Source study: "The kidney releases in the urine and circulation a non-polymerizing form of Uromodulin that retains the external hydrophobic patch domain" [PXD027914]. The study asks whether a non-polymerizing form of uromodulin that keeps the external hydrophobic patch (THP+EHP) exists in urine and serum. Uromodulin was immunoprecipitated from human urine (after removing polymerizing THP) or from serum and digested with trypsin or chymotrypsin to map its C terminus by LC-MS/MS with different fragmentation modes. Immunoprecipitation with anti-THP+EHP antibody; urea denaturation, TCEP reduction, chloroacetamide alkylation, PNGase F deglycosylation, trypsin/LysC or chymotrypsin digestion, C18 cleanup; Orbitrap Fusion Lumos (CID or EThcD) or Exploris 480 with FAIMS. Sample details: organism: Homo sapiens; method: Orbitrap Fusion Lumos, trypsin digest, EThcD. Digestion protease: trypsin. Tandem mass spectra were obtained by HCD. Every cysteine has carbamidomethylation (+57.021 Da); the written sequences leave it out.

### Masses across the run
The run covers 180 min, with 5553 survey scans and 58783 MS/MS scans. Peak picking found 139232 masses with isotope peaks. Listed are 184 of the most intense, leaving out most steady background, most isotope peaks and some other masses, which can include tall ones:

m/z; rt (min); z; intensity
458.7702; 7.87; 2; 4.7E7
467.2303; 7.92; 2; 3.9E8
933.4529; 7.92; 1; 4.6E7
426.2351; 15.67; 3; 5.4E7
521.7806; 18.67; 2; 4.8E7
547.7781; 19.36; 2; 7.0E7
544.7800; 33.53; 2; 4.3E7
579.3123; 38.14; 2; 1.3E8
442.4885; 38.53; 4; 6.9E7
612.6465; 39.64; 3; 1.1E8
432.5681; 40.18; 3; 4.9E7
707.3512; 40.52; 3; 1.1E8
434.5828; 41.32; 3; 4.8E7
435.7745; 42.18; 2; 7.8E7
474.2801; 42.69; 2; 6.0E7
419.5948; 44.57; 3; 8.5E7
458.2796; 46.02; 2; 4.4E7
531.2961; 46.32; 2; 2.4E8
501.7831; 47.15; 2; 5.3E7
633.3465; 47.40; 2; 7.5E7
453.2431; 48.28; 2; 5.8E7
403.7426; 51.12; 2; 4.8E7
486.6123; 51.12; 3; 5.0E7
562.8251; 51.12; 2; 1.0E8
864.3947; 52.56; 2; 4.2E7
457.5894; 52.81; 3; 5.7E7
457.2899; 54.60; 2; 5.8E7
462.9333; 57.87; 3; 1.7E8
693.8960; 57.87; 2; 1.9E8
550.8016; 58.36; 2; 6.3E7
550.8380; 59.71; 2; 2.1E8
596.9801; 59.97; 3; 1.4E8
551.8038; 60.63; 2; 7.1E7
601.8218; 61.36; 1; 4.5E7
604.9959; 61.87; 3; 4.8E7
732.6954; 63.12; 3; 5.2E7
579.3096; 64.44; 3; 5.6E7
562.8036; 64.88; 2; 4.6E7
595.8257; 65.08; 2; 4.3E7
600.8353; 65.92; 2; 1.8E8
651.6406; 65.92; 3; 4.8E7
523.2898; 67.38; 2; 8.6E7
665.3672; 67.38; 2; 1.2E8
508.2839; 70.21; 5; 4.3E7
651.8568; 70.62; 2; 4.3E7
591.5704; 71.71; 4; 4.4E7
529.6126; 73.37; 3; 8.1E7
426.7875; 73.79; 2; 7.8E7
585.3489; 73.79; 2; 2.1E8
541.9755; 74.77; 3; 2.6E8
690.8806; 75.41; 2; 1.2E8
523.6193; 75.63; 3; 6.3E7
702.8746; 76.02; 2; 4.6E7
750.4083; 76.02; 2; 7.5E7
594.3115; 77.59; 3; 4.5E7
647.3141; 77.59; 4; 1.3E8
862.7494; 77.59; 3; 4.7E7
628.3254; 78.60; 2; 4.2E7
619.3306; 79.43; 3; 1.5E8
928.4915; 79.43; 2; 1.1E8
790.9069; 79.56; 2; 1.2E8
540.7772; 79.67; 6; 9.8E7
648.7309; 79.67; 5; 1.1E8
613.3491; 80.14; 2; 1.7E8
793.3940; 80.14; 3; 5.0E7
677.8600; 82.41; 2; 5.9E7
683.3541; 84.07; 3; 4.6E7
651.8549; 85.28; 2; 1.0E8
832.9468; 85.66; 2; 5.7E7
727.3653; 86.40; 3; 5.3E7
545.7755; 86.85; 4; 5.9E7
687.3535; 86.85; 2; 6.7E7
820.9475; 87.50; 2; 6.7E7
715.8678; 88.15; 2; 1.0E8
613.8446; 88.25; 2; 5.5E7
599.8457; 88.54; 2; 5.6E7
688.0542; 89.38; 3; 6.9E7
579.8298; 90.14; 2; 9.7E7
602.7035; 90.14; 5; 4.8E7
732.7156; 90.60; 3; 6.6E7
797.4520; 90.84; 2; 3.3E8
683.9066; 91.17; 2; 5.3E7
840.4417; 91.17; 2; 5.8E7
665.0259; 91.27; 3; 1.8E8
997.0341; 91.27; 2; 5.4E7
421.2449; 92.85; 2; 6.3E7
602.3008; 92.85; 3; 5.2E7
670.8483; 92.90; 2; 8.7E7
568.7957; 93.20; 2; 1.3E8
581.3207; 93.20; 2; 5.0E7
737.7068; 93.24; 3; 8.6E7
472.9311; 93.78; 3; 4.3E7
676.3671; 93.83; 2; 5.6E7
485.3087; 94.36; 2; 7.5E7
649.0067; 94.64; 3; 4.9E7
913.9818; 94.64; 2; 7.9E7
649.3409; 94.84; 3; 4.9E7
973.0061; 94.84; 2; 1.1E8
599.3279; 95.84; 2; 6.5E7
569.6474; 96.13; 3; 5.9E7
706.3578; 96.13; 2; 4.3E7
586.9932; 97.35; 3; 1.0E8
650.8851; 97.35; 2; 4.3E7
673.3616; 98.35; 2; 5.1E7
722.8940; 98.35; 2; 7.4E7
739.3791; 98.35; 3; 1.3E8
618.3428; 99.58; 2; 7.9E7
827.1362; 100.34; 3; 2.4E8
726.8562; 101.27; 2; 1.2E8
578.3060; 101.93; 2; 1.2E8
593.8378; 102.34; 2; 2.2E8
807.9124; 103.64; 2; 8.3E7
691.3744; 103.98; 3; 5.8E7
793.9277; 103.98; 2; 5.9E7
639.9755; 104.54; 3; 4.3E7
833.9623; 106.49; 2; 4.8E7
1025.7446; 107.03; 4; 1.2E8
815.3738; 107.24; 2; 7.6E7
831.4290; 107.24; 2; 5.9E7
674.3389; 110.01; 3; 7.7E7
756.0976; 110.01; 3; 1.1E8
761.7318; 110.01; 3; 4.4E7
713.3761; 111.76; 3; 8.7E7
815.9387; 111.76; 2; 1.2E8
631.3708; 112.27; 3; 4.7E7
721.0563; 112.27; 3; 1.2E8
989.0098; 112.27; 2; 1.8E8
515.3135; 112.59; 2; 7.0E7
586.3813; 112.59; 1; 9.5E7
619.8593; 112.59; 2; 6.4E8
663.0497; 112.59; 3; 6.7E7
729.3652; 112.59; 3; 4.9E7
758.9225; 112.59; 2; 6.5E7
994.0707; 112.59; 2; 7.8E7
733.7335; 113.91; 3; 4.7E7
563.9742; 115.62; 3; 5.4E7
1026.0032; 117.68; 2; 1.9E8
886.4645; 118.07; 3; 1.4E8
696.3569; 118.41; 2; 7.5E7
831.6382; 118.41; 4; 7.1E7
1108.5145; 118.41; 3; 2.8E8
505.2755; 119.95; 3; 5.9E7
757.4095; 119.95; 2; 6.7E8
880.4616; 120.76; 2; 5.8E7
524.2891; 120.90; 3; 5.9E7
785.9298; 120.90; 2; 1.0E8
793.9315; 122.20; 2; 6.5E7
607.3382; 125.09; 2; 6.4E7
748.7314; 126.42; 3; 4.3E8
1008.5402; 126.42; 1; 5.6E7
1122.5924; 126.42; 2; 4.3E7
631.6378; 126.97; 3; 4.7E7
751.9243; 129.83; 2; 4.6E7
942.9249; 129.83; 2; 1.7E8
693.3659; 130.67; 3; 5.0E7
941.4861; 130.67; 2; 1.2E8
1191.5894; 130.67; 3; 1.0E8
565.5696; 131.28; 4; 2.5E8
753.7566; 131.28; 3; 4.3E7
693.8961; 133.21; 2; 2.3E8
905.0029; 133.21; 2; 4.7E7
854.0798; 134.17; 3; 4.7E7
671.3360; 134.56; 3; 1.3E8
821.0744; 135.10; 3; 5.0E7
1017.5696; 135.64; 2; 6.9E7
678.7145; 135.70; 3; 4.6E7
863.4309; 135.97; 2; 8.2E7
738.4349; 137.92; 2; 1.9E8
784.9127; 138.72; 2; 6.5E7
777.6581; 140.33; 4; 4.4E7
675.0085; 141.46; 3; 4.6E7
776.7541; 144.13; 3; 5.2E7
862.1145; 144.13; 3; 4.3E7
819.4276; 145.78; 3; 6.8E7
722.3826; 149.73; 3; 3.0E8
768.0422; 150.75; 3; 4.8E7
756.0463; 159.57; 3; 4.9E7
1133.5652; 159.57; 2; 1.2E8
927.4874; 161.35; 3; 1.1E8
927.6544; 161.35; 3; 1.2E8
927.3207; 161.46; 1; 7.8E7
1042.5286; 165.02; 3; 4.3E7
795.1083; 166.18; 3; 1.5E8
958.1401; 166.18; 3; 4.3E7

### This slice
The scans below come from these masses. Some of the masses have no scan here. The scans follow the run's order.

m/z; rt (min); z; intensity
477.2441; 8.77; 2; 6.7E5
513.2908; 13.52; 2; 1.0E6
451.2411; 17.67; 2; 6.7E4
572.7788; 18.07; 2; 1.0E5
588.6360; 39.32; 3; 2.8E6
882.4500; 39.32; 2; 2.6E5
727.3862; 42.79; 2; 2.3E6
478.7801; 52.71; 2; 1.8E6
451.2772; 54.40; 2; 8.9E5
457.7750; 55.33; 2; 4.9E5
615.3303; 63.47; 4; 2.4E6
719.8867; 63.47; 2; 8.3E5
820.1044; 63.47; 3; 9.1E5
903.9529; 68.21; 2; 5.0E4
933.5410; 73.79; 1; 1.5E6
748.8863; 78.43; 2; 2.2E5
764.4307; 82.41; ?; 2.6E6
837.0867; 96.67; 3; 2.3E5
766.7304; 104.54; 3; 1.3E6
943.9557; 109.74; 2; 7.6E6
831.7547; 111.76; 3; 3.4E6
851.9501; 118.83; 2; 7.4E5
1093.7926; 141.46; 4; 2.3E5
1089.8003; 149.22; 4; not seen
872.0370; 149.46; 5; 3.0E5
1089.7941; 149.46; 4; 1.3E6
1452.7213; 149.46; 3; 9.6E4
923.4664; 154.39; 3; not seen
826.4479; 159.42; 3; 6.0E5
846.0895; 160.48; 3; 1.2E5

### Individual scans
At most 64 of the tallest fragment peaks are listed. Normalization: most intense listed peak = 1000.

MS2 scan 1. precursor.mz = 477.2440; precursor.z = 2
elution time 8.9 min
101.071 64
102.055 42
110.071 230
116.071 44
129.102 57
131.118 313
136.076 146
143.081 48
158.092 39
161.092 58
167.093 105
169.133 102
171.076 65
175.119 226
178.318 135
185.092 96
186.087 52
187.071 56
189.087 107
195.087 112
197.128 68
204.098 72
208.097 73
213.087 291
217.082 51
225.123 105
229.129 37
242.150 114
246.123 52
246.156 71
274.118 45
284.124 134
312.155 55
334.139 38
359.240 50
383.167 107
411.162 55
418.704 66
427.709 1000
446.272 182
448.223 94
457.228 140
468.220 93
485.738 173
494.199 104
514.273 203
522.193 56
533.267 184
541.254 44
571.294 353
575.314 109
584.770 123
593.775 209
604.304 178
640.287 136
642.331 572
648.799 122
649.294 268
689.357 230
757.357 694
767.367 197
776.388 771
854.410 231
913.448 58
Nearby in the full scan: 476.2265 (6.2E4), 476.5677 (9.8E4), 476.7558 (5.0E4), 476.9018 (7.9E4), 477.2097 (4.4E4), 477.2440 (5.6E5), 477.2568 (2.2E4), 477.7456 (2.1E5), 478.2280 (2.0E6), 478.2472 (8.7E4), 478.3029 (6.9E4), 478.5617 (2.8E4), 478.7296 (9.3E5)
Interpreted peaks:
ion	m/z
y8²⁺	427.709
y7	757.357
y6	642.331
y5	571.294
y8	854.410
y1	175.119
y4	514.273
int. PDA	284.124
a2	169.133
b2	197.128
y8-H2O²⁺	418.704
immonium Q	101.071
b3	312.155
y1-NH3	158.092
First choice: VPDAGPQNR
Est. probability: 0.99
Probably mixed in: LQSEGHSNESLAR/3 at m/z 476.57, with b2 242.150, y2 246.156, y3 359.240, y4 446.272, y5 575.314, y6 689.357, y7 776.388, y8 913.448

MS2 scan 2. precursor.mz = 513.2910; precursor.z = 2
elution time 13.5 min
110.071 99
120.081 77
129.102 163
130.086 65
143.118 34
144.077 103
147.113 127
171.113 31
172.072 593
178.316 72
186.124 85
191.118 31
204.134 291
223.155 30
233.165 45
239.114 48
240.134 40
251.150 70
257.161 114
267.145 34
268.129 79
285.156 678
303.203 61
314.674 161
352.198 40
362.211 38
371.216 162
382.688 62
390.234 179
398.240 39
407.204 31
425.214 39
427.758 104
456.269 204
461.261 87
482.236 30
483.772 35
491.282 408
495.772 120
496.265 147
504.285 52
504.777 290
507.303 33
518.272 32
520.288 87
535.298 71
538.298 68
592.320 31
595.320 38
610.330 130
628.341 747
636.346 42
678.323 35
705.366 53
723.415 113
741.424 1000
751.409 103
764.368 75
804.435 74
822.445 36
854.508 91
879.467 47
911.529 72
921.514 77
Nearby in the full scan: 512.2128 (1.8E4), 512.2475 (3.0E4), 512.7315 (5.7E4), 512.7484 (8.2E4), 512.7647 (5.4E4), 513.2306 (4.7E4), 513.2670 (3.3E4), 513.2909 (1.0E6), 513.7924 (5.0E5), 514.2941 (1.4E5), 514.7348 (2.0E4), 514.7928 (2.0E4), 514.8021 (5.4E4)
Interpreted peaks:
ion	m/z
y7	741.424
y6	628.341
b3	285.156
b2	172.072
y5	491.282
y2	204.134
prec-NH3²⁺	504.777
y9²⁺	456.269
y4	390.234
y1-H2O	129.102
y7²⁺	371.216
y6²⁺	314.674
y6-H2O	610.330
y1	147.113
a3	257.161
y7-H2O	723.415
y8²⁺	427.758
a2	144.077
immonium H	110.071
y8	854.508
y2-H2O	186.124
b3-NH3	268.129
b8-H2O	804.435
y9	911.529
b5	535.298
int. IH	251.150
y1-NH3	130.086
y3	303.203
b7-H2O	705.366
prec-H2O²⁺	504.285
int. HT	239.114
b9	879.467
b6	636.346
int. IHT	352.198
int. HTSV	425.214
b4	398.240
y7-H2O²⁺	362.211
b8	822.445
int. GI-CO	143.118
b3-H2O	267.145
a5	507.303
b5-NH3	518.272
int. GI	171.113
int. IH-CO	223.155
First choice: NGIIHTSVGK
Est. probability: 0.99

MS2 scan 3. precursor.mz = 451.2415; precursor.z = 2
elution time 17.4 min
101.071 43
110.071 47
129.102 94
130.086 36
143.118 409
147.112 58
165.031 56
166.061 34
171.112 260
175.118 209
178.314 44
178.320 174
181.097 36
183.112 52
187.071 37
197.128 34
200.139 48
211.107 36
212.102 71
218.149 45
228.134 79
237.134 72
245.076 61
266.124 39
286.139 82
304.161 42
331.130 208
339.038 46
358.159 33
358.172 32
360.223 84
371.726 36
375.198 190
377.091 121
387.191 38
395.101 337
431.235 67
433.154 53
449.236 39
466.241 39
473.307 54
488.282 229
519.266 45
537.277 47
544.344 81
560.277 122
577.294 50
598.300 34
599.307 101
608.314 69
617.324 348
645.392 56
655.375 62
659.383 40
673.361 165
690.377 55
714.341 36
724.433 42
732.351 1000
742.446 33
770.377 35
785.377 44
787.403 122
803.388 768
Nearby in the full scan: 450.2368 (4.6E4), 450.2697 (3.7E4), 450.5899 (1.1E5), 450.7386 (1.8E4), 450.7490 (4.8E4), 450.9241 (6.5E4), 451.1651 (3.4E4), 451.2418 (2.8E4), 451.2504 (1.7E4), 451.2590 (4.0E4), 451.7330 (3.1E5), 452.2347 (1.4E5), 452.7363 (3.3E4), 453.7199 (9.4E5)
Interpreted peaks:
ion	m/z
a2	143.118
y5	617.324
b2	171.112
y4	488.282
y1	175.118
y3	375.198
y7-NH3	785.377
y2	304.161
y6-NH3	714.341
y3-NH3	358.172
First choice: VANELAER
Est. probability: 0.95

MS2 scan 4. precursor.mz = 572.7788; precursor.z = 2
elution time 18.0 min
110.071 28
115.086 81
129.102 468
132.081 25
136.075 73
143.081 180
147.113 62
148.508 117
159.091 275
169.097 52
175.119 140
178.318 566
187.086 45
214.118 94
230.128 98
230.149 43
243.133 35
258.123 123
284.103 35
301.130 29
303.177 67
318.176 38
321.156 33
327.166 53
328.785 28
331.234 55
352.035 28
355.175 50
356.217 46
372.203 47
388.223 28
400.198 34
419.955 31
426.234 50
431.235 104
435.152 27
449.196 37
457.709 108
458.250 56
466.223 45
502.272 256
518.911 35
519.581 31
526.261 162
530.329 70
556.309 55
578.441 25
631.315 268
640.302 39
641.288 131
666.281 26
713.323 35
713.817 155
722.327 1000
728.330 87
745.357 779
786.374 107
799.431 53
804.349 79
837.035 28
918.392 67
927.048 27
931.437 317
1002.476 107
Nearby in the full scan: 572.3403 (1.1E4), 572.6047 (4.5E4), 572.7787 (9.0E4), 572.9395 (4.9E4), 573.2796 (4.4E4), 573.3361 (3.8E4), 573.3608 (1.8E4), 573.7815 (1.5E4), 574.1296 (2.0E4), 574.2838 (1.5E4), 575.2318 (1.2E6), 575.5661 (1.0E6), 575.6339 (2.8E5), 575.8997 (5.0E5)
Interpreted peaks:
ion	m/z
y6	745.357
y7	931.437
immonium W	159.091
y5	631.315
y4	502.272
b2	143.081
y1	175.119
y7-NH3²⁺	457.709
y8	1002.476
y3	431.235
b3	214.118
y6-NH3	728.330
a2	115.086
y2	303.177
a4	372.203
y7²⁺	466.223
b4	400.198
First choice: AAAWNEAQQR
Est. probability: 0.99

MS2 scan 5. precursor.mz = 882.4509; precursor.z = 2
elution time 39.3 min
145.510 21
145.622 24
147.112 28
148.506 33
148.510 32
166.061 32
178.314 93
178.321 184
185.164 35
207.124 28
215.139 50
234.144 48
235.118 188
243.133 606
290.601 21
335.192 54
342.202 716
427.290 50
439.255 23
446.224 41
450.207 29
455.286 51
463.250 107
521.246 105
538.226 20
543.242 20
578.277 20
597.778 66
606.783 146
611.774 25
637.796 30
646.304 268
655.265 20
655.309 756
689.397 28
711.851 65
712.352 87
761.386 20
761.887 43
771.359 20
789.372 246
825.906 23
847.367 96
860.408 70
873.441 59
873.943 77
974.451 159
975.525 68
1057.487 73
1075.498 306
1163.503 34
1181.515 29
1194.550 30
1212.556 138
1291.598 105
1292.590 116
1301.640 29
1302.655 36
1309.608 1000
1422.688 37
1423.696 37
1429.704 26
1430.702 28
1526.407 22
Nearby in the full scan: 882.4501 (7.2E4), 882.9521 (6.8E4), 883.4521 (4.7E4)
Interpreted peaks:
ion	m/z
y12	1309.608
y12²⁺	655.309
b3	342.202
b2	243.133
y10	1075.498
y12-H2O²⁺	646.304
y7	789.372
int. PH	235.118
y9	974.451
y11²⁺	606.783
y11	1212.556
y12-NH3	1292.590
y4	463.250
y12-H2O	1291.598
int. PHTNA	521.246
y13²⁺ iso1	712.352
prec-NH3²⁺	873.943
y10-H2O	1057.487
y8	860.408
b9	975.525
y11-H2O²⁺	597.778
y13²⁺	711.851
prec-H2O²⁺	873.441
y3	335.192
b4	455.286
a4	427.290
a2	215.139
y2	234.144
y4-NH3	446.224
y13 iso1	1423.696
y13	1422.688
y11-H2O	1194.550
b12	1301.640
int. PHTN	450.207
b13 iso1	1430.702
y1	147.112
b6	689.397
int. PH-CO	207.124
b13	1429.704
y15²⁺	825.906
int. EVIP	439.255
y7-H2O	771.359
y5	578.277
y14²⁺	761.386
First choice: LEVIPHTNAPNDQTSK
Est. probability: 0.99

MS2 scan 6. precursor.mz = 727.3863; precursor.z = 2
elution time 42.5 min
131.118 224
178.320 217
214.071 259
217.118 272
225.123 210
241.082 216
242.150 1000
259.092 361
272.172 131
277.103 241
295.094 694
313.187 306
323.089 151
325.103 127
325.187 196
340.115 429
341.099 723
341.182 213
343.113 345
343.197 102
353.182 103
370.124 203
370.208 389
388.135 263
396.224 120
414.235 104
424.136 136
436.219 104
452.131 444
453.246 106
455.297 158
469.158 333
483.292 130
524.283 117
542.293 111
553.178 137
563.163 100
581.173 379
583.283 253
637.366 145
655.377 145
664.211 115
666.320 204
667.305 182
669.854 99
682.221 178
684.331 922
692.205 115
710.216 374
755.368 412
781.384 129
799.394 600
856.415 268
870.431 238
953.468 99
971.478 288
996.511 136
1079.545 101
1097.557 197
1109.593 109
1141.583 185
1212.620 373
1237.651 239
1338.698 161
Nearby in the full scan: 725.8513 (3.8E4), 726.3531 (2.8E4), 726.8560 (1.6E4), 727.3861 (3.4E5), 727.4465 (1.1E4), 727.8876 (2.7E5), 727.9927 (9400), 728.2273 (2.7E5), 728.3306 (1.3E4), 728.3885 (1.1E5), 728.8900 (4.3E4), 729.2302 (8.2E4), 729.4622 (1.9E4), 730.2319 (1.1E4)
Interpreted peaks:
ion	m/z
b2	242.150
y6-H2O	684.331
y7	799.394
b4	370.208
y12	1212.620
b3	313.187
y9	971.478
y2	217.118
int. PDKNQ	583.283
b12	1237.651
y8	870.431
int. PDK	341.182
b2-NH3	225.123
y11	1141.583
b13	1338.698
a5	455.297
b7-H2O	637.366
b7	655.377
b5	483.292
y7-H2O	781.384
b11	1109.593
b4-NH3	353.182
int. AGLT	343.197
y9-H2O	953.468
b13²⁺	669.854
First choice: IQAGLTAPDKNQTP
Est. probability: 0.99

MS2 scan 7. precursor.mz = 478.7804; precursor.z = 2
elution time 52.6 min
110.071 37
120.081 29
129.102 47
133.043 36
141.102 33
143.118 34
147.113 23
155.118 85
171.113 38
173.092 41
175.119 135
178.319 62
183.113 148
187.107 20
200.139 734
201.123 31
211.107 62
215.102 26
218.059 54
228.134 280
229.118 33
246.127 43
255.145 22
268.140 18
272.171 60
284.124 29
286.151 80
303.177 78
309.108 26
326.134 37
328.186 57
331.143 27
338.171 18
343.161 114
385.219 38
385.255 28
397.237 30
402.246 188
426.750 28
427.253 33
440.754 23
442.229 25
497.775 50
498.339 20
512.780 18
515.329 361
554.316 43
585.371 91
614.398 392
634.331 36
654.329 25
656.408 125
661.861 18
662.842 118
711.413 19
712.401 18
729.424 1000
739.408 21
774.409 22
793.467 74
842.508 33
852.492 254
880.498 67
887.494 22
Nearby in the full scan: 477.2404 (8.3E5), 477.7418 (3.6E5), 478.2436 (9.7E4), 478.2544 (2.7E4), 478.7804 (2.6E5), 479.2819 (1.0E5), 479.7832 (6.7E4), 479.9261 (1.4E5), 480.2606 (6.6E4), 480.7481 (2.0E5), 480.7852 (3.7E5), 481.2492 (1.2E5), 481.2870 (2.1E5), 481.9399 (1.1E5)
Interpreted peaks:
ion	m/z
y6	729.424
a2	200.139
y5	614.398
y4	515.329
b2	228.134
y3	402.246
y1	175.119
b3	343.161
y2-NH3	286.151
y2	303.177
b2-NH3	211.107
int. LDV	328.186
y3-NH3	385.219
b3-NH3	326.134
int. LD	229.118
int. DVLV	427.253
y7	842.508
int. LD-CO	201.123
int. DV	215.102
b4	442.229
int. DV-CO	187.107
y6-H2O	711.413
y6-NH3	712.401
First choice: NLDVLVQR
Est. probability: 0.99

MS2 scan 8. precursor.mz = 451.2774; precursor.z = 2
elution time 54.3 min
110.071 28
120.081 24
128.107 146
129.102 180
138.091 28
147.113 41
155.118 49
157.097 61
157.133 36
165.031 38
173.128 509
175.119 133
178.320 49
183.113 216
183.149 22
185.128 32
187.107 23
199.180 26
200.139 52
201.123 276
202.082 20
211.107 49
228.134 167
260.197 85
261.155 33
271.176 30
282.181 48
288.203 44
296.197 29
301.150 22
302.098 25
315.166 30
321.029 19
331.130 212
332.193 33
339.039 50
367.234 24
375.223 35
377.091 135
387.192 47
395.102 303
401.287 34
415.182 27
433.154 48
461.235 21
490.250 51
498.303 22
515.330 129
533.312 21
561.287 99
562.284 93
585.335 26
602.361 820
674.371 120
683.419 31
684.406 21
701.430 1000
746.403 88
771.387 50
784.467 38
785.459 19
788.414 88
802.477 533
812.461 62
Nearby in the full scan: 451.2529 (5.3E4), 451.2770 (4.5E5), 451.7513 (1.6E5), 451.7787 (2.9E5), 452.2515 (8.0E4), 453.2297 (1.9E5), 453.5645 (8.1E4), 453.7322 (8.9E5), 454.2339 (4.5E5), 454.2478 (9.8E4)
Interpreted peaks:
ion	m/z
y6	701.430
y5	602.361
y7	802.477
a2	173.128
b2	201.123
b2-H2O	183.113
y1	175.119
y4	515.330
b3-H2O	282.181
y2	288.203
y7-H2O	784.467
y3	401.287
y6-H2O	683.419
y2-NH3	271.176
int. SNL	315.166
y5-NH3	585.335
int. VS	187.107
int. VSN	301.150
y4-NH3	498.303
y6-NH3	684.406
int. SN	202.082
First choice: VTVSNLLR
Est. probability: 0.99
Probably mixed in: LNLADDLK/2 at m/z 451.25, with y1 147.113, b2 228.134, y2 260.197, y3 375.223, y4 490.250, y5 561.287, y6 674.371, y7 788.414

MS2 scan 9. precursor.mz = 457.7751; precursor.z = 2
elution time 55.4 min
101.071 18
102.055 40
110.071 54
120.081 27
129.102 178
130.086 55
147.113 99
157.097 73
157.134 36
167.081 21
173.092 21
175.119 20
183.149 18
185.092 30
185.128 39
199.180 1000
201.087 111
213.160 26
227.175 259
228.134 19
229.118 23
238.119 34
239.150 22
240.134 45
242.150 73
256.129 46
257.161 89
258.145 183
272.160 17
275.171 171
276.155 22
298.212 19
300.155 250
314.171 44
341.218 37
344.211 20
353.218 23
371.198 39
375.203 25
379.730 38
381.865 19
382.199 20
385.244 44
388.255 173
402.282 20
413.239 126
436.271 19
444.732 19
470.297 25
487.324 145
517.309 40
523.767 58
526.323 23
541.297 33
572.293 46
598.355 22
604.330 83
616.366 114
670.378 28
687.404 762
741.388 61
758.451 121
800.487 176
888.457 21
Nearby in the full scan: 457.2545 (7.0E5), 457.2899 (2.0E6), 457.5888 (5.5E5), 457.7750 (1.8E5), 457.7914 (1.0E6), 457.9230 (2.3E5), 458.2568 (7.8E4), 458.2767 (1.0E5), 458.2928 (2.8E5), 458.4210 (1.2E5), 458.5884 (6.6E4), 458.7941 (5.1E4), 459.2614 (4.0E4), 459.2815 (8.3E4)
Interpreted peaks:
ion	m/z
a1	129.102
y7	758.451
a3	257.161
b1	157.097
int. AGL	242.150
y4	517.309
y7²⁺	379.730
y6²⁺	344.211
y1	175.119
y3	402.282
b2	228.134
First choice: (+43.01)-IAGLDVKR
Est. probability: 0.50

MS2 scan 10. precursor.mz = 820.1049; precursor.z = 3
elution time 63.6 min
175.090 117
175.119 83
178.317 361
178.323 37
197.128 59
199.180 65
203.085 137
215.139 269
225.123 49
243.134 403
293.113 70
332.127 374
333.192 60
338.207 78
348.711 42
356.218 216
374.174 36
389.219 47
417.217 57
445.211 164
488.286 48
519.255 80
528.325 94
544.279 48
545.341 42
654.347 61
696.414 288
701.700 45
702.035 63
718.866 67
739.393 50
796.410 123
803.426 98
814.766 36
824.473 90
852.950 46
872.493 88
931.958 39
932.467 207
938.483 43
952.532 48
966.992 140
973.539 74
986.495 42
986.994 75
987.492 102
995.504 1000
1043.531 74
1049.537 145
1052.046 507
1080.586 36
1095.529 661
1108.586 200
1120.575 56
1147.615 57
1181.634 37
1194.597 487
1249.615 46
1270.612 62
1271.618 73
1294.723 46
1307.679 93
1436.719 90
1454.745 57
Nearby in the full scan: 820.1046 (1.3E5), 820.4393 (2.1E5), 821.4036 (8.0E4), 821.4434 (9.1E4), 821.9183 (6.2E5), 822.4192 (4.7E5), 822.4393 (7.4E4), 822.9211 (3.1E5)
Interpreted peaks:
ion	m/z
y18²⁺	995.504
y19²⁺	1052.046
b2	243.134
y6	696.414
a2	215.139
b3	356.218
y20²⁺	1108.586
y17²⁺	966.992
y13²⁺	796.410
y18-NH3²⁺ iso1	987.492
y4	528.325
y7	824.473
b3-H2O	338.207
y18-NH3²⁺	986.994
y19-NH3²⁺	1043.531
y19³⁺ iso1	702.035
y12	1454.745
y20³⁺	739.393
b2-H2O	225.123
y8	952.532
y11	1294.723
y14²⁺	852.950
y19³⁺	701.700
y16²⁺	938.483
y18-H2O²⁺	986.495
y6²⁺	348.711
y10	1181.634
y9	1080.586
First choice: ELLLGGGNIHCLTQQQPAPQRK
Est. probability: 0.99

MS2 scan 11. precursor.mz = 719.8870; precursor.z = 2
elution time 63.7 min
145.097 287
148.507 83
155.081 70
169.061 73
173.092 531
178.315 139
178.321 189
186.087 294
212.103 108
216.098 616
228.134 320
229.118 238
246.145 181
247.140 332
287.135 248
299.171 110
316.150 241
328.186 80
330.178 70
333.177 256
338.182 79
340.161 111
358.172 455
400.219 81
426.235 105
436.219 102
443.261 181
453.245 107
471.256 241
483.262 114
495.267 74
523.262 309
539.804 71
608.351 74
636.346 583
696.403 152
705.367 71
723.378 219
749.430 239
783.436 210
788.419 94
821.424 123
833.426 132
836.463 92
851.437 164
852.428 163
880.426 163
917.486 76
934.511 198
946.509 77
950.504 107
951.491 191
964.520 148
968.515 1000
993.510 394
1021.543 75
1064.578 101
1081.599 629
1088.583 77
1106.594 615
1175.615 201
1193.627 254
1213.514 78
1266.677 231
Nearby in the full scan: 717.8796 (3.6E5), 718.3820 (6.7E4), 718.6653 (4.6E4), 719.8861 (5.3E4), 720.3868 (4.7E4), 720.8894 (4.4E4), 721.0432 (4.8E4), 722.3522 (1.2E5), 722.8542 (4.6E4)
Interpreted peaks:
ion	m/z
y9	968.515
y10	1081.599
int. QS	216.098
b11	1106.594
b2	173.092
b4	358.172
b10	993.510
y2-H2O	228.134
int. GQ	186.087
a2	145.097
y3	333.177
b12	1193.627
int. TGQ	287.135
b5	471.256
y3-NH3	316.150
y2-NH3	229.118
y12	1266.677
y7	783.436
b12-H2O	1175.615
y9-NH3	951.491
a5	443.261
y2	246.145
a9	852.428
b9	880.426
y6	696.403
b4-H2O	340.161
int. GQL	299.171
b3-H2O	212.103
y9-H2O	950.504
b5-H2O	453.245
y10-NH3	1064.578
int. TGQL	400.219
int. SHL	338.182
b11-H2O	1088.583
a4	330.178
b2-H2O	155.081
First choice: ATGQLGQSHLLSQV
Est. probability: 0.99

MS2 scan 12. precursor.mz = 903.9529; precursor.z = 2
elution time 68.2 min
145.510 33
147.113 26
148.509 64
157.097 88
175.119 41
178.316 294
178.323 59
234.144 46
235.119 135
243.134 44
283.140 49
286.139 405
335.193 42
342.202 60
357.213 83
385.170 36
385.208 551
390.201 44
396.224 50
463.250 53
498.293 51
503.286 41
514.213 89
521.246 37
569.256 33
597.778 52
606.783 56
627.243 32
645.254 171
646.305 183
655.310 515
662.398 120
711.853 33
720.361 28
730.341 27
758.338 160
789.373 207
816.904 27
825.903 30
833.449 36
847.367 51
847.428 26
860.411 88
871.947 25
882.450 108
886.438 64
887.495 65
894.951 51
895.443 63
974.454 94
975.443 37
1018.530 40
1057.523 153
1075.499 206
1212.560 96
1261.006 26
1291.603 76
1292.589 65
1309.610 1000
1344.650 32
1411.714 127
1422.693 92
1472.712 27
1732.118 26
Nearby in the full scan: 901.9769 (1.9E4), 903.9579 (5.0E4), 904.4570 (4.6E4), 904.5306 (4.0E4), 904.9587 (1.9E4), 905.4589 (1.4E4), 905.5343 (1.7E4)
Compared with scan 5, this peptide measures about 43.00 Da heavier. The peaks in common include scan 5's y10, y11, y11²⁺, y12, y12²⁺, y13, y13²⁺ and y15²⁺. Moved by the same mass: scan 5's b2 to 286.139, b3 to 385.208, b4 to 498.293, b9 to 1018.530, b12 to 1344.650.
Interpreted peaks:
ion	m/z
y12	1309.610
b3	385.208
y12²⁺	655.310
b2	286.139
y7	789.373
y10	1075.499
y12-H2O²⁺	646.305
int. PH	235.119
y11	1212.560
y9	974.454
y13	1422.693
b1	157.097
y8	860.411
a3	357.213
y12-H2O	1291.603
y12-NH3	1292.589
prec-NH3²⁺	895.443
int. EVI	342.202
y11²⁺	606.783
y4	463.250
y11-H2O²⁺	597.778
b4	498.293
prec-H2O²⁺	894.951
int. NAP	283.140
y2	234.144
y3	335.193
b9	1018.530
int. PHTNA	521.246
b7	833.449
y13²⁺	711.853
b12	1344.650
y15²⁺	825.903
b13	1472.712
y15-H2O²⁺	816.904
y1	147.113
First choice: (+43.01)-LEVIPHTNAPNDQTSK
Est. probability: 0.90

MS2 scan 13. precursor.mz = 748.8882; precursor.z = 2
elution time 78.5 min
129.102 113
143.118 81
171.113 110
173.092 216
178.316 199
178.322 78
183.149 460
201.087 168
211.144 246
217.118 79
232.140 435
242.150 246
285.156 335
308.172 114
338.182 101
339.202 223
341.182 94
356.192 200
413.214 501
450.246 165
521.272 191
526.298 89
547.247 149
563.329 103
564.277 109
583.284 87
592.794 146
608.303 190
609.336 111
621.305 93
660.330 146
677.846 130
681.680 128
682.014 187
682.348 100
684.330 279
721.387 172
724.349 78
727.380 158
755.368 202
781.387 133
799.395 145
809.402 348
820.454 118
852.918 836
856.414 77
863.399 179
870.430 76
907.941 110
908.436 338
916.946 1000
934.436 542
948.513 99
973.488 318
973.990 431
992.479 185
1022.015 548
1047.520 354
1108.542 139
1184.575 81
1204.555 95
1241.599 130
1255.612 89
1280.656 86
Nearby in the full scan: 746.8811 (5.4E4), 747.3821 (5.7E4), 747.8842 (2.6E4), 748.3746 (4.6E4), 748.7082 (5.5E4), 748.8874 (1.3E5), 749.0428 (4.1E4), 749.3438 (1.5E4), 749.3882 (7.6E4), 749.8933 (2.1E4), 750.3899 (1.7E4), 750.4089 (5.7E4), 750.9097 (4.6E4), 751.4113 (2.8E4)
Interpreted peaks: none made
First choice: no peptide assigned

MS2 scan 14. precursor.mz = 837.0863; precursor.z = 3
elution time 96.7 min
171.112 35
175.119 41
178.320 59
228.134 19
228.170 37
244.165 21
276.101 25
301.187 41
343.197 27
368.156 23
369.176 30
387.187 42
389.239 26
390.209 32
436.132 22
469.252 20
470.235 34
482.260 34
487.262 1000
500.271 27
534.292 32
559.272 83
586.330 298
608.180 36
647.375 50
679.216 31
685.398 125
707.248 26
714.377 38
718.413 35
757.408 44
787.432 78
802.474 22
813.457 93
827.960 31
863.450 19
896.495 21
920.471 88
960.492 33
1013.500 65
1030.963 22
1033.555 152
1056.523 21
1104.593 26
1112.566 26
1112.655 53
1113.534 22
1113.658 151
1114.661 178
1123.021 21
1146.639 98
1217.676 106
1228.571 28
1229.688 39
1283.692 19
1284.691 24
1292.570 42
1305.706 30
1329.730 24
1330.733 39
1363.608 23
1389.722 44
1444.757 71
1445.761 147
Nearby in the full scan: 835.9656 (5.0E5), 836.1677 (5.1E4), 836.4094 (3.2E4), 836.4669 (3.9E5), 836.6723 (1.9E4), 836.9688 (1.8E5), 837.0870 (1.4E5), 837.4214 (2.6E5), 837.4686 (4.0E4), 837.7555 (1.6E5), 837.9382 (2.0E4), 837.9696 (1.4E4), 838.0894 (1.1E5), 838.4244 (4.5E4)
Interpreted peaks:
ion	m/z
y4	487.262
y5	586.330
b9	1033.555
y6	685.398
b11	1217.676
b10	1146.639
y7	813.457
b8	920.471
b7	757.408
b13	1389.722
b4	387.187
y11	1292.570
y1	175.119
b2	171.112
y4-NH3	470.235
b5-H2O	482.260
y8	960.492
int. IKEY	534.292
y3	390.209
b4-H2O	369.176
y11-CH4SO	1228.571
b5	500.271
y19²⁺	1112.566
int. M(+15.99)Q	276.101
y12	1363.608
int. CM(+15.99)Q	436.132
y9-CH4SO	1056.523
y8-CH4SO	896.495
y4-H2O	469.252
int. QV	228.134
First choice: AVDTIKEYILAGDCM(+15.99)QVVPSQR
Est. probability: 0.99
Probably mixed in: VKDTDPTILEAVLEK/2 at m/z 835.97, with b2 228.170, b3 343.197, y3 389.239, b5 559.272, y10 1112.655

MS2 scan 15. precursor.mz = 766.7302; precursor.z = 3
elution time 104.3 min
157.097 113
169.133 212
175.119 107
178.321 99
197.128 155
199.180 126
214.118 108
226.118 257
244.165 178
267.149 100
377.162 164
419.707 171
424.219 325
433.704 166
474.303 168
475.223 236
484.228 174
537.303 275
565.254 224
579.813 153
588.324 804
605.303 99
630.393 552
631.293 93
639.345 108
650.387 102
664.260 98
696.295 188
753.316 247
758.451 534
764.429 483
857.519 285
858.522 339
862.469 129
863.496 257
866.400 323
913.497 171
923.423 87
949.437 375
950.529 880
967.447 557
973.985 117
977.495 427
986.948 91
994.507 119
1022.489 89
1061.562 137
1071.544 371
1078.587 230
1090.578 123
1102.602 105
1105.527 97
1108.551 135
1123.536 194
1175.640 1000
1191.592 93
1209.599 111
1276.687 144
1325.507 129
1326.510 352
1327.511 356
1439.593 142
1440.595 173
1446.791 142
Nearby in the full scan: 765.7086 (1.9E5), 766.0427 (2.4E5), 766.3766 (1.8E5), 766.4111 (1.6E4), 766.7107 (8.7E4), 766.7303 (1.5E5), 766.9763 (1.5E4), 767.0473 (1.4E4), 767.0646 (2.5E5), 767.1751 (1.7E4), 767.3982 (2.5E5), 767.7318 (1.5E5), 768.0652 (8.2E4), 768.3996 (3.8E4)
Interpreted peaks:
ion	m/z
y11	1175.640
y9	950.529
y11²⁺	588.324
y7	764.429
y20²⁺	1071.544
y4	424.219
y5	537.303
y8	863.496
y10	1078.587
int. PVCAH	565.254
b11	1123.536
int. PVCAHM	696.295
y11-NH3²⁺	579.813
y12	1276.687
y14	1446.791
y10-NH3	1061.562
b2	157.097
int. PQSVNL	639.345
y6	650.387
b11-H2O	1105.527
b10	1022.489
First choice: GVPVCAHMGLTPQSVNLLGGYK
Est. probability: 0.50
Also possible: GVPVCAHMGLTPQSVNILGGYK - 0.50
Probably mixed in: VNYTEHEYCEIVQGVSVLR/3 at m/z 765.71, with y1 175.119, b2 214.118, y4 474.303, y6 630.393, y7 758.451, y8 857.519, b10 1325.507

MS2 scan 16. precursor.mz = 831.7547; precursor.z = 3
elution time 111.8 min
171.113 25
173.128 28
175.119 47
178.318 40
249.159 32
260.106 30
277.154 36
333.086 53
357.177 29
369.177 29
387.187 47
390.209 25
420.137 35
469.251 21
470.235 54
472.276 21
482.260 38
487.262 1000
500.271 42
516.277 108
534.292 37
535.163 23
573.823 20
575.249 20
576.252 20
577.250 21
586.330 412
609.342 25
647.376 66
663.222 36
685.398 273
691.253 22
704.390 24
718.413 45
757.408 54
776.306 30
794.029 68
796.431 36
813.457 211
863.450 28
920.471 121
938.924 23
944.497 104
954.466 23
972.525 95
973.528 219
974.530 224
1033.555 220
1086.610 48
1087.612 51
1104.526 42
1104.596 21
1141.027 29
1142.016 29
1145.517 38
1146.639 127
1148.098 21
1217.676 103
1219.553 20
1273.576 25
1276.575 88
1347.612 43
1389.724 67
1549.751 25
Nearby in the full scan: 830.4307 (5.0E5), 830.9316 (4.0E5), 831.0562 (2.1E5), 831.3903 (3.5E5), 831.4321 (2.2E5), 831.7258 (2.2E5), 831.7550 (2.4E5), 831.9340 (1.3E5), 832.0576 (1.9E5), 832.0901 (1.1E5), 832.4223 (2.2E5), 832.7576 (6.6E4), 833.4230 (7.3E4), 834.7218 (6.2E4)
Relative to scan 14, this peptide measures about 15.99 Da lighter. Recurring here: scan 14's b11, b13, y1, y3, y4, y5, y6 and y7. Shifted by that mass: scan 14's y8 to 944.497, y11 to 1276.575, y12 to 1347.612.
Interpreted peaks:
ion	m/z
y4	487.262
y5	586.330
y6	685.398
b9	1033.555
y7	813.457
b10	1146.639
b8	920.471
y8	944.497
b11	1217.676
y11	1276.575
b13	1389.724
y4-NH3	470.235
b7	757.408
int. GDC	333.086
y1	175.119
b4	387.187
y12	1347.612
y9	1104.526
b5	500.271
b5-H2O	482.260
int. IKEY	534.292
int. YI	277.154
y7-NH3	796.431
int. CMQ	420.137
int. YI-CO	249.159
int. MQ	260.106
int. LAGD	357.177
b4-H2O	369.177
y3	390.209
b11²⁺	609.342
b2	171.113
b14	1549.751
int. DCMQ	535.163
b17²⁺	954.466
a5	472.276
y4-H2O	469.251
b10²⁺	573.823
y10	1219.553
First choice: AVDTIKEYILAGDCMQVVPSQR
Est. probability: 0.99

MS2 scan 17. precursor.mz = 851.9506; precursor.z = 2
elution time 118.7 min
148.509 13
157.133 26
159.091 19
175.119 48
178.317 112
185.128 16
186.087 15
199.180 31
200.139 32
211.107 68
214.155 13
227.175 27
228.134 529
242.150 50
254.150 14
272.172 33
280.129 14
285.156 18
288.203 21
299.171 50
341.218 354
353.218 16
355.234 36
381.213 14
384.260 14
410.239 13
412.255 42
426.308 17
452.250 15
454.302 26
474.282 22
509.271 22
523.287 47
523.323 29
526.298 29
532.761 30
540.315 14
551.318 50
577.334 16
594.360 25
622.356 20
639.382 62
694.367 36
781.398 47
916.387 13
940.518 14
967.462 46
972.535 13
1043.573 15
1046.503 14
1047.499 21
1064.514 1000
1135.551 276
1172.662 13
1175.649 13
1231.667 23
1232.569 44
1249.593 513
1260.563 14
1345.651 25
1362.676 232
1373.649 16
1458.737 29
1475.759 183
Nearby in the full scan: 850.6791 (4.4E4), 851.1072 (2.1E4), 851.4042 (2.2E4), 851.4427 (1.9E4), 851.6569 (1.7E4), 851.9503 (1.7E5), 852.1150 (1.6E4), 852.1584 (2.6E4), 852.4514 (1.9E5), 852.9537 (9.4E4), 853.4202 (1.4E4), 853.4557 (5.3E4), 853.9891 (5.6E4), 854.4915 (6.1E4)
Interpreted peaks:
ion	m/z
y9	1064.514
b2	228.134
y11	1249.593
b3	341.218
y10	1135.551
y12	1362.676
y13	1475.759
b2-NH3	211.107
b6	639.382
b5-NH3	551.318
int. QL	242.150
int. LNA	299.171
y1	175.119
y6	781.398
y8	967.462
y11-NH3	1232.569
int. LLNA	412.255
int. QLL	355.234
y5	694.367
a2	200.139
int. LL-CO	199.180
y9²⁺	532.761
y13-NH3	1458.737
int. LL	227.175
b4	454.302
y12-NH3	1345.651
y3	474.282
y2	288.203
b6-NH3	622.356
immonium W	159.091
a4	426.308
int. NA	186.087
y9-H2O	1046.503
int. QL-CO	214.155
First choice: VQLLNAPDASGYWLR
Est. probability: 0.99

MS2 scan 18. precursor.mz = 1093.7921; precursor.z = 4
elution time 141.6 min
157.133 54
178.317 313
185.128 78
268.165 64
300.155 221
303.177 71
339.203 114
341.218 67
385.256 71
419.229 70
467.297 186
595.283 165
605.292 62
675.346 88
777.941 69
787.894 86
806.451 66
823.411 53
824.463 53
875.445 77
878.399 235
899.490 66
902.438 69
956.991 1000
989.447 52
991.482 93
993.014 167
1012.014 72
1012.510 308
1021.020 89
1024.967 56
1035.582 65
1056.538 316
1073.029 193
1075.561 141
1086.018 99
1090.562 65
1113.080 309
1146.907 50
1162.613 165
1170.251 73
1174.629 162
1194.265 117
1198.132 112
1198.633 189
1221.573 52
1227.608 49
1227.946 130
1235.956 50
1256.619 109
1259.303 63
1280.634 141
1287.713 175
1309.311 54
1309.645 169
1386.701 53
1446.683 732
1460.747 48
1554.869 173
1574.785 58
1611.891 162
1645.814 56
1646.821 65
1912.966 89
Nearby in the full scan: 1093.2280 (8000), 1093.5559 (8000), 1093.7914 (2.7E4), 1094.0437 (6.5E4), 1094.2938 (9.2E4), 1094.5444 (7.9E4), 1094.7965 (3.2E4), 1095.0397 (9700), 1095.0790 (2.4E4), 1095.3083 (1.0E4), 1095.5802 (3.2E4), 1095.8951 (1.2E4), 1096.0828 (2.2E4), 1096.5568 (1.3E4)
Interpreted peaks:
ion	m/z
y17²⁺	956.991
y12	1446.683
y19²⁺	1056.538
y20²⁺	1113.080
y18-NH3²⁺	1012.510
y7	878.399
b3	300.155
y22²⁺ iso1	1198.633
int. PGIAK	467.297
y36³⁺ iso1	1309.645
y21²⁺	1162.613
y4	595.283
y33³⁺ iso1	1227.946
int. PGIA	339.203
y22²⁺	1198.132
y34³⁺	1256.619
y8	991.482
y18²⁺	1021.020
y17	1912.966
y13²⁺	787.894
b2	185.128
y31³⁺	1170.251
y18-H2O²⁺	1012.014
y2	303.177
y14 iso1	1646.821
int. PGI	268.165
b6	605.292
y13	1574.785
y14	1645.814
b19²⁺	1024.967
a2	157.133
y36³⁺	1309.311
y14²⁺	823.411
b18²⁺	989.447
y10	1221.573
y33³⁺	1227.608
First choice: LADFSASTAAM(+15.99)DLYKDNFAVLAQPGIAKPQTELPADYEQR
Est. probability: 0.99

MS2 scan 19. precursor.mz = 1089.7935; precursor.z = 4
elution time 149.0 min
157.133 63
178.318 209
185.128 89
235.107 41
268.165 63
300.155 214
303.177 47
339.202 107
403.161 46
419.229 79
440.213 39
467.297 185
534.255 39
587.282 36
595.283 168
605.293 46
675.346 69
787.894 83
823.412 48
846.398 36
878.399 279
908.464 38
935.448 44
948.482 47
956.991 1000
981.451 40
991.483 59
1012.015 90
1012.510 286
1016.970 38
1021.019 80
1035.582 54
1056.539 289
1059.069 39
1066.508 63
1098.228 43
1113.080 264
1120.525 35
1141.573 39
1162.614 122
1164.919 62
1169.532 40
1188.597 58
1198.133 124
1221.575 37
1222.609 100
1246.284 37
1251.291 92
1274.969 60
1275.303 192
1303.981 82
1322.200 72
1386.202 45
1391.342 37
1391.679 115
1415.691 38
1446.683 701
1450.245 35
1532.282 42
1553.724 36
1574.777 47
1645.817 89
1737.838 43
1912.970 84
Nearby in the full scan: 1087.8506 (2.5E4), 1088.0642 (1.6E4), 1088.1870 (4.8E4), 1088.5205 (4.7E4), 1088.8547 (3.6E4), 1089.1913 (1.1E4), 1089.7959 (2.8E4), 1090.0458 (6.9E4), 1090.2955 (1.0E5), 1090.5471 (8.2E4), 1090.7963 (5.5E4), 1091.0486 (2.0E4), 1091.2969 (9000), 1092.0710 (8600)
Compared with scan 18, the neutral mass is about 15.99 Da lighter. Recurring here: that scan's y14²⁺, y17, y17²⁺, y18²⁺, y19²⁺, y20²⁺, y21²⁺ and y22²⁺. Shifted by that mass, divided by the ion's charge: that scan's b18²⁺ to 981.451, b19²⁺ to 1016.970, y31³⁺ to 1164.919, y34³⁺ to 1251.291, y36³⁺ to 1303.981.
Interpreted peaks:
ion	m/z
y17²⁺	956.991
y12	1446.683
y19²⁺	1056.539
y18-NH3²⁺	1012.510
y7	878.399
y20²⁺	1113.080
b3	300.155
y35³⁺ iso1	1275.303
int. PGIAK	467.297
y4	595.283
y22²⁺	1198.133
y21²⁺	1162.614
b27²⁺	1391.679
int. PGIA	339.202
y34³⁺	1251.291
y18-H2O²⁺	1012.015
b2	185.128
y14	1645.817
y17	1912.970
y13²⁺	787.894
y36³⁺	1303.981
y18²⁺	1021.019
a2	157.133
int. PGI	268.165
y31³⁺	1164.919
y35³⁺	1274.969
y8	991.483
y32³⁺	1188.597
y14²⁺	823.412
y17-NH3²⁺	948.482
y2	303.177
y13	1574.777
b6	605.293
y25²⁺	1386.202
b10	935.448
int. FS	235.107
b18²⁺	981.451
b5	534.255
y16²⁺	908.464
b19²⁺	1016.970
y10	1221.575
y38³⁺	1391.342
b6-H2O	587.282
b9-H2O	846.398
y9	1120.525
y26²⁺	1450.245
First choice: LADFSASTAAMDLYKDNFAVLAQPGIAKPQTELPADYEQR
Est. probability: 0.99

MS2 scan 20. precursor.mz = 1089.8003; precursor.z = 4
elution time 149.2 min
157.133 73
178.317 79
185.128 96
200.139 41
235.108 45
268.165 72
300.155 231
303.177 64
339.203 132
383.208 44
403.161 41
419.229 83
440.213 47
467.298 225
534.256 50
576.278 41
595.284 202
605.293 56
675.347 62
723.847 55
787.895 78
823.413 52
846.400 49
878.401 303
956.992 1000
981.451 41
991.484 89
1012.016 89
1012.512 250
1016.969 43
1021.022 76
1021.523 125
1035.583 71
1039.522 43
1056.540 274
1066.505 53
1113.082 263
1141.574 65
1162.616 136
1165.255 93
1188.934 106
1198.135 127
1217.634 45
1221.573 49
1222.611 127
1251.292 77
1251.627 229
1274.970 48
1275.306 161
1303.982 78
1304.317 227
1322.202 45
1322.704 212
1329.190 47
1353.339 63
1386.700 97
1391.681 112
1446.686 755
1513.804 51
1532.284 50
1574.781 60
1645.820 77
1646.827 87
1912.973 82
The same precursor as scan 19 and at about the same time. Shared peaks include that scan's y18²⁺, y19²⁺, y20²⁺, y21²⁺, y22²⁺, y34³⁺, y35³⁺ and y36³⁺.
Interpreted peaks:
ion	m/z
y17²⁺	956.992
y12	1446.686
y7	878.401
y19²⁺	1056.540
y20²⁺	1113.082
y18-NH3²⁺	1012.512
b3	300.155
y34³⁺ iso1	1251.627
y36³⁺ iso1	1304.317
int. PGIAK	467.298
y4	595.284
y35³⁺ iso1	1275.306
y21²⁺	1162.616
int. PGIA	339.203
y22²⁺	1198.135
y27³⁺	1021.523
b27²⁺	1391.681
b2	185.128
y18-H2O²⁺	1012.016
y8	991.484
y14 iso1	1646.827
y17	1912.973
y13²⁺	787.895
y36³⁺	1303.982
y34³⁺	1251.292
y14	1645.820
y18²⁺	1021.022
a2	157.133
int. PGI	268.165
y2	303.177
y13	1574.781
b6	605.293
y12²⁺	723.847
y14²⁺	823.413
b5	534.256
b9-H2O	846.400
y10	1221.573
y35³⁺	1274.970
int. FS	235.108
b19²⁺	1016.969
b18²⁺	981.451
int. AK	200.139
First choice: LADFSASTAAMDLYKDNFAVLAQPGIAKPQTELPADYEQR
Est. probability: 0.90

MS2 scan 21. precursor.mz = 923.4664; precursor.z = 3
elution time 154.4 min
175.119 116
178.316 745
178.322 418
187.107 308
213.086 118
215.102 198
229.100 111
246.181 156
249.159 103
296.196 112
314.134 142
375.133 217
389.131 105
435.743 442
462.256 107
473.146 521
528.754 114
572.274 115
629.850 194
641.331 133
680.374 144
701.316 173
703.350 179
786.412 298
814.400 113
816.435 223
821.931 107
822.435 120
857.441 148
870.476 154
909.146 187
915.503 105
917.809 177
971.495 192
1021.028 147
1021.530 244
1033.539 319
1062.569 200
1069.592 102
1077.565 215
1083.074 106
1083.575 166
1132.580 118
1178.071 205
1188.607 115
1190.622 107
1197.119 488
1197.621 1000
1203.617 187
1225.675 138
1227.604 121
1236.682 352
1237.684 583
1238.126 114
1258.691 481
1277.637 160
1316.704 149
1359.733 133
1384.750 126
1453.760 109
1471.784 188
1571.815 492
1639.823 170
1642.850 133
Interpreted peaks:
ion	m/z
y22²⁺ iso1	1197.621
y22²⁺	1197.119
y19²⁺	1033.539
a2	187.107
b3	375.133
b2	215.102
y11	1203.617
y15	1639.823
y20²⁺ iso1	1083.575
y2	246.181
y12	1316.704
y10	1132.580
y22-NH3²⁺	1188.607
y13	1453.760
y4	462.256
y20²⁺	1083.074
First choice: DVCPMVAELIGEHLAENQLSVTDVK selected as M+1
Est. probability: 0.90

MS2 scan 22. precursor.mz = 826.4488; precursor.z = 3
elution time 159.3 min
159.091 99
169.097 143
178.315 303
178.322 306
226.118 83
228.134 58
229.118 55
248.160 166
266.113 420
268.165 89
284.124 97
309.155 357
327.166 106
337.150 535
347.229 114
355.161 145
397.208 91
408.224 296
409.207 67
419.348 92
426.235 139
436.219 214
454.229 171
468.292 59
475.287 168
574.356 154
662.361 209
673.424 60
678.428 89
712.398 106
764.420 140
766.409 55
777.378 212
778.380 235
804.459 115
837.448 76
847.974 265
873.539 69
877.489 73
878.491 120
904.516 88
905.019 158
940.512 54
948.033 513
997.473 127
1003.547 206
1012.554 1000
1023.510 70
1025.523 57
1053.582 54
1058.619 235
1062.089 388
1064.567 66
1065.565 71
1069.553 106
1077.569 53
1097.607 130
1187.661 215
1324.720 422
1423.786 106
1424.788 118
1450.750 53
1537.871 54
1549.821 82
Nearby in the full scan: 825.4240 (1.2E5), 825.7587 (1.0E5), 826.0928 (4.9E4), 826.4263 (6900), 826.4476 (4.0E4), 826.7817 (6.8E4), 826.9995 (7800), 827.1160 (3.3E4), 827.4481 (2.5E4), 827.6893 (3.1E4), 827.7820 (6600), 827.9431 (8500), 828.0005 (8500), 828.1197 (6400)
Interpreted peaks:
ion	m/z
y19²⁺	1012.554
b4-H2O	337.150
y18²⁺	948.033
y12	1324.720
b3-H2O	266.113
y20²⁺	1062.089
y16²⁺	847.974
y10	1058.619
y11	1187.661
b5-H2O	436.219
y19-H2O²⁺	1003.547
b5	454.229
y4	475.287
y2	248.160
y17²⁺ iso1	905.019
y5	574.356
b4	355.161
int. PA	169.097
y22³⁺	764.420
a5	426.235
y21²⁺	1097.607
y13 iso1	1424.788
y15²⁺	804.459
y3	347.229
y13	1423.786
a4	327.166
y13²⁺	712.398
b3	284.124
int. PAVE	397.208
int. PAV	268.165
y17²⁺	904.516
int. GPA	226.118
y8	873.539
y6	673.424
int. VQ	228.134
int. VE	229.118
y20-NH3²⁺	1053.582
First choice: EGPAVESISALVHEGQSLVVQVTK
Est. probability: 0.99

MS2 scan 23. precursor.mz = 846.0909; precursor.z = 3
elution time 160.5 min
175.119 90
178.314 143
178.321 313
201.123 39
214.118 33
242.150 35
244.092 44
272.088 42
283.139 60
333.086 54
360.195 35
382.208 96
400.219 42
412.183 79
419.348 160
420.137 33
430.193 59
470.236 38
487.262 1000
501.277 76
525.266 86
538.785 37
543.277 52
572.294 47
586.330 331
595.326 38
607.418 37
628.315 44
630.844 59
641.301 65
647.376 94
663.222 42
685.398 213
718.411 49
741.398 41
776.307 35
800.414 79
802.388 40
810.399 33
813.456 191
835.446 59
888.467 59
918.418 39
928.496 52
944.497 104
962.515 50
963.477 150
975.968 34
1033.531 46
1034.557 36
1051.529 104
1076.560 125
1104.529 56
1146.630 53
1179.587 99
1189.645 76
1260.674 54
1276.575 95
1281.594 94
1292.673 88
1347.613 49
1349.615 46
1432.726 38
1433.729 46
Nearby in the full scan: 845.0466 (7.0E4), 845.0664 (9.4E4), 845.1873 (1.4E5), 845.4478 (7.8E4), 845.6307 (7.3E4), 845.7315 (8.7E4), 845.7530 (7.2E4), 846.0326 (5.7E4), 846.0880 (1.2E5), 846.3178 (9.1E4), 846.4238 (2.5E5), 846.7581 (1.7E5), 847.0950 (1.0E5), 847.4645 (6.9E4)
Compared with scan 16, the neutral mass is about 43.01 Da heavier. Recurring here: that scan's y4, y5, y6, y7, y8, y9, y11 and y12. Shifted by that mass: that scan's b2 to 214.118, b4 to 430.193, b5 to 543.277, b7 to 800.414, b8 to 963.477.
Interpreted peaks:
ion	m/z
y4	487.262
y5	586.330
y6	685.398
y7	813.456
b8	963.477
b9	1076.560
y8	944.497
y11	1276.575
y1	175.119
b5-H2O	525.266
b7	800.414
b4-H2O	412.183
b10	1189.645
b4	430.193
b11²⁺	630.844
y9	1104.529
int. GDC	333.086
b11	1260.674
b5	543.277
y12	1347.613
b13 iso1	1433.729
int. AGD	244.092
b10²⁺	595.326
b13	1432.726
y4-NH3	470.236
b9²⁺	538.785
int. LAG	242.150
b17²⁺	975.968
int. CMQ	420.137
b2	214.118
First choice: (+43.01)-AVDTIKEYILAGDCMQVVPSQR
Est. probability: 0.75

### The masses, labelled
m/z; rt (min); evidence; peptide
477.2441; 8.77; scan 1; VPDAGPQNR
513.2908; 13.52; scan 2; NGIIHTSVGK
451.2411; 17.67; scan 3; VANELAER
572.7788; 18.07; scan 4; AAAWNEAQQR
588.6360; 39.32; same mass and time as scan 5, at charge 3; LEVIPHTNAPNDQTSK
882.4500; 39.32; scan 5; LEVIPHTNAPNDQTSK
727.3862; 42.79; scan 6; IQAGLTAPDKNQTP
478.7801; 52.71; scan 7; NLDVLVQR
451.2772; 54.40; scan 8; VTVSNLLR
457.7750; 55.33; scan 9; (+43.01)-IAGLDVKR (uncertain)
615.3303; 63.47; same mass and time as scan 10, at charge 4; ELLLGGGNIHCLTQQQPAPQRK
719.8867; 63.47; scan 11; ATGQLGQSHLLSQV
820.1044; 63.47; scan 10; ELLLGGGNIHCLTQQQPAPQRK
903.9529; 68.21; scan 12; (+43.01)-LEVIPHTNAPNDQTSK
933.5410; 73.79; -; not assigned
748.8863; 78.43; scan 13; not assigned
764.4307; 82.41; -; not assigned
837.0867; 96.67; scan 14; AVDTIKEYILAGDCM(+15.99)QVVPSQR
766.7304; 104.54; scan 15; GVPVCAHMGLTPQSVNLLGGYK (I or L uncertain)
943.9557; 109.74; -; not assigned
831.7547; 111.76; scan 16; AVDTIKEYILAGDCMQVVPSQR
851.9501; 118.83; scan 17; VQLLNAPDASGYWLR
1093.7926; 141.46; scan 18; LADFSASTAAM(+15.99)DLYKDNFAVLAQPGIAKPQTELPADYEQR
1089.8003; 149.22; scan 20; LADFSASTAAMDLYKDNFAVLAQPGIAKPQTELPADYEQR
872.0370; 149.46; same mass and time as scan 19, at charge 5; LADFSASTAAMDLYKDNFAVLAQPGIAKPQTELPADYEQR
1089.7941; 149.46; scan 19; LADFSASTAAMDLYKDNFAVLAQPGIAKPQTELPADYEQR
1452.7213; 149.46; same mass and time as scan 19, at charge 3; LADFSASTAAMDLYKDNFAVLAQPGIAKPQTELPADYEQR
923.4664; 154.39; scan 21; DVCPMVAELIGEHLAENQLSVTDVK selected as M+1
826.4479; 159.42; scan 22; EGPAVESISALVHEGQSLVVQVTK
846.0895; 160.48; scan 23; (+43.01)-AVDTIKEYILAGDCMQVVPSQR (uncertain)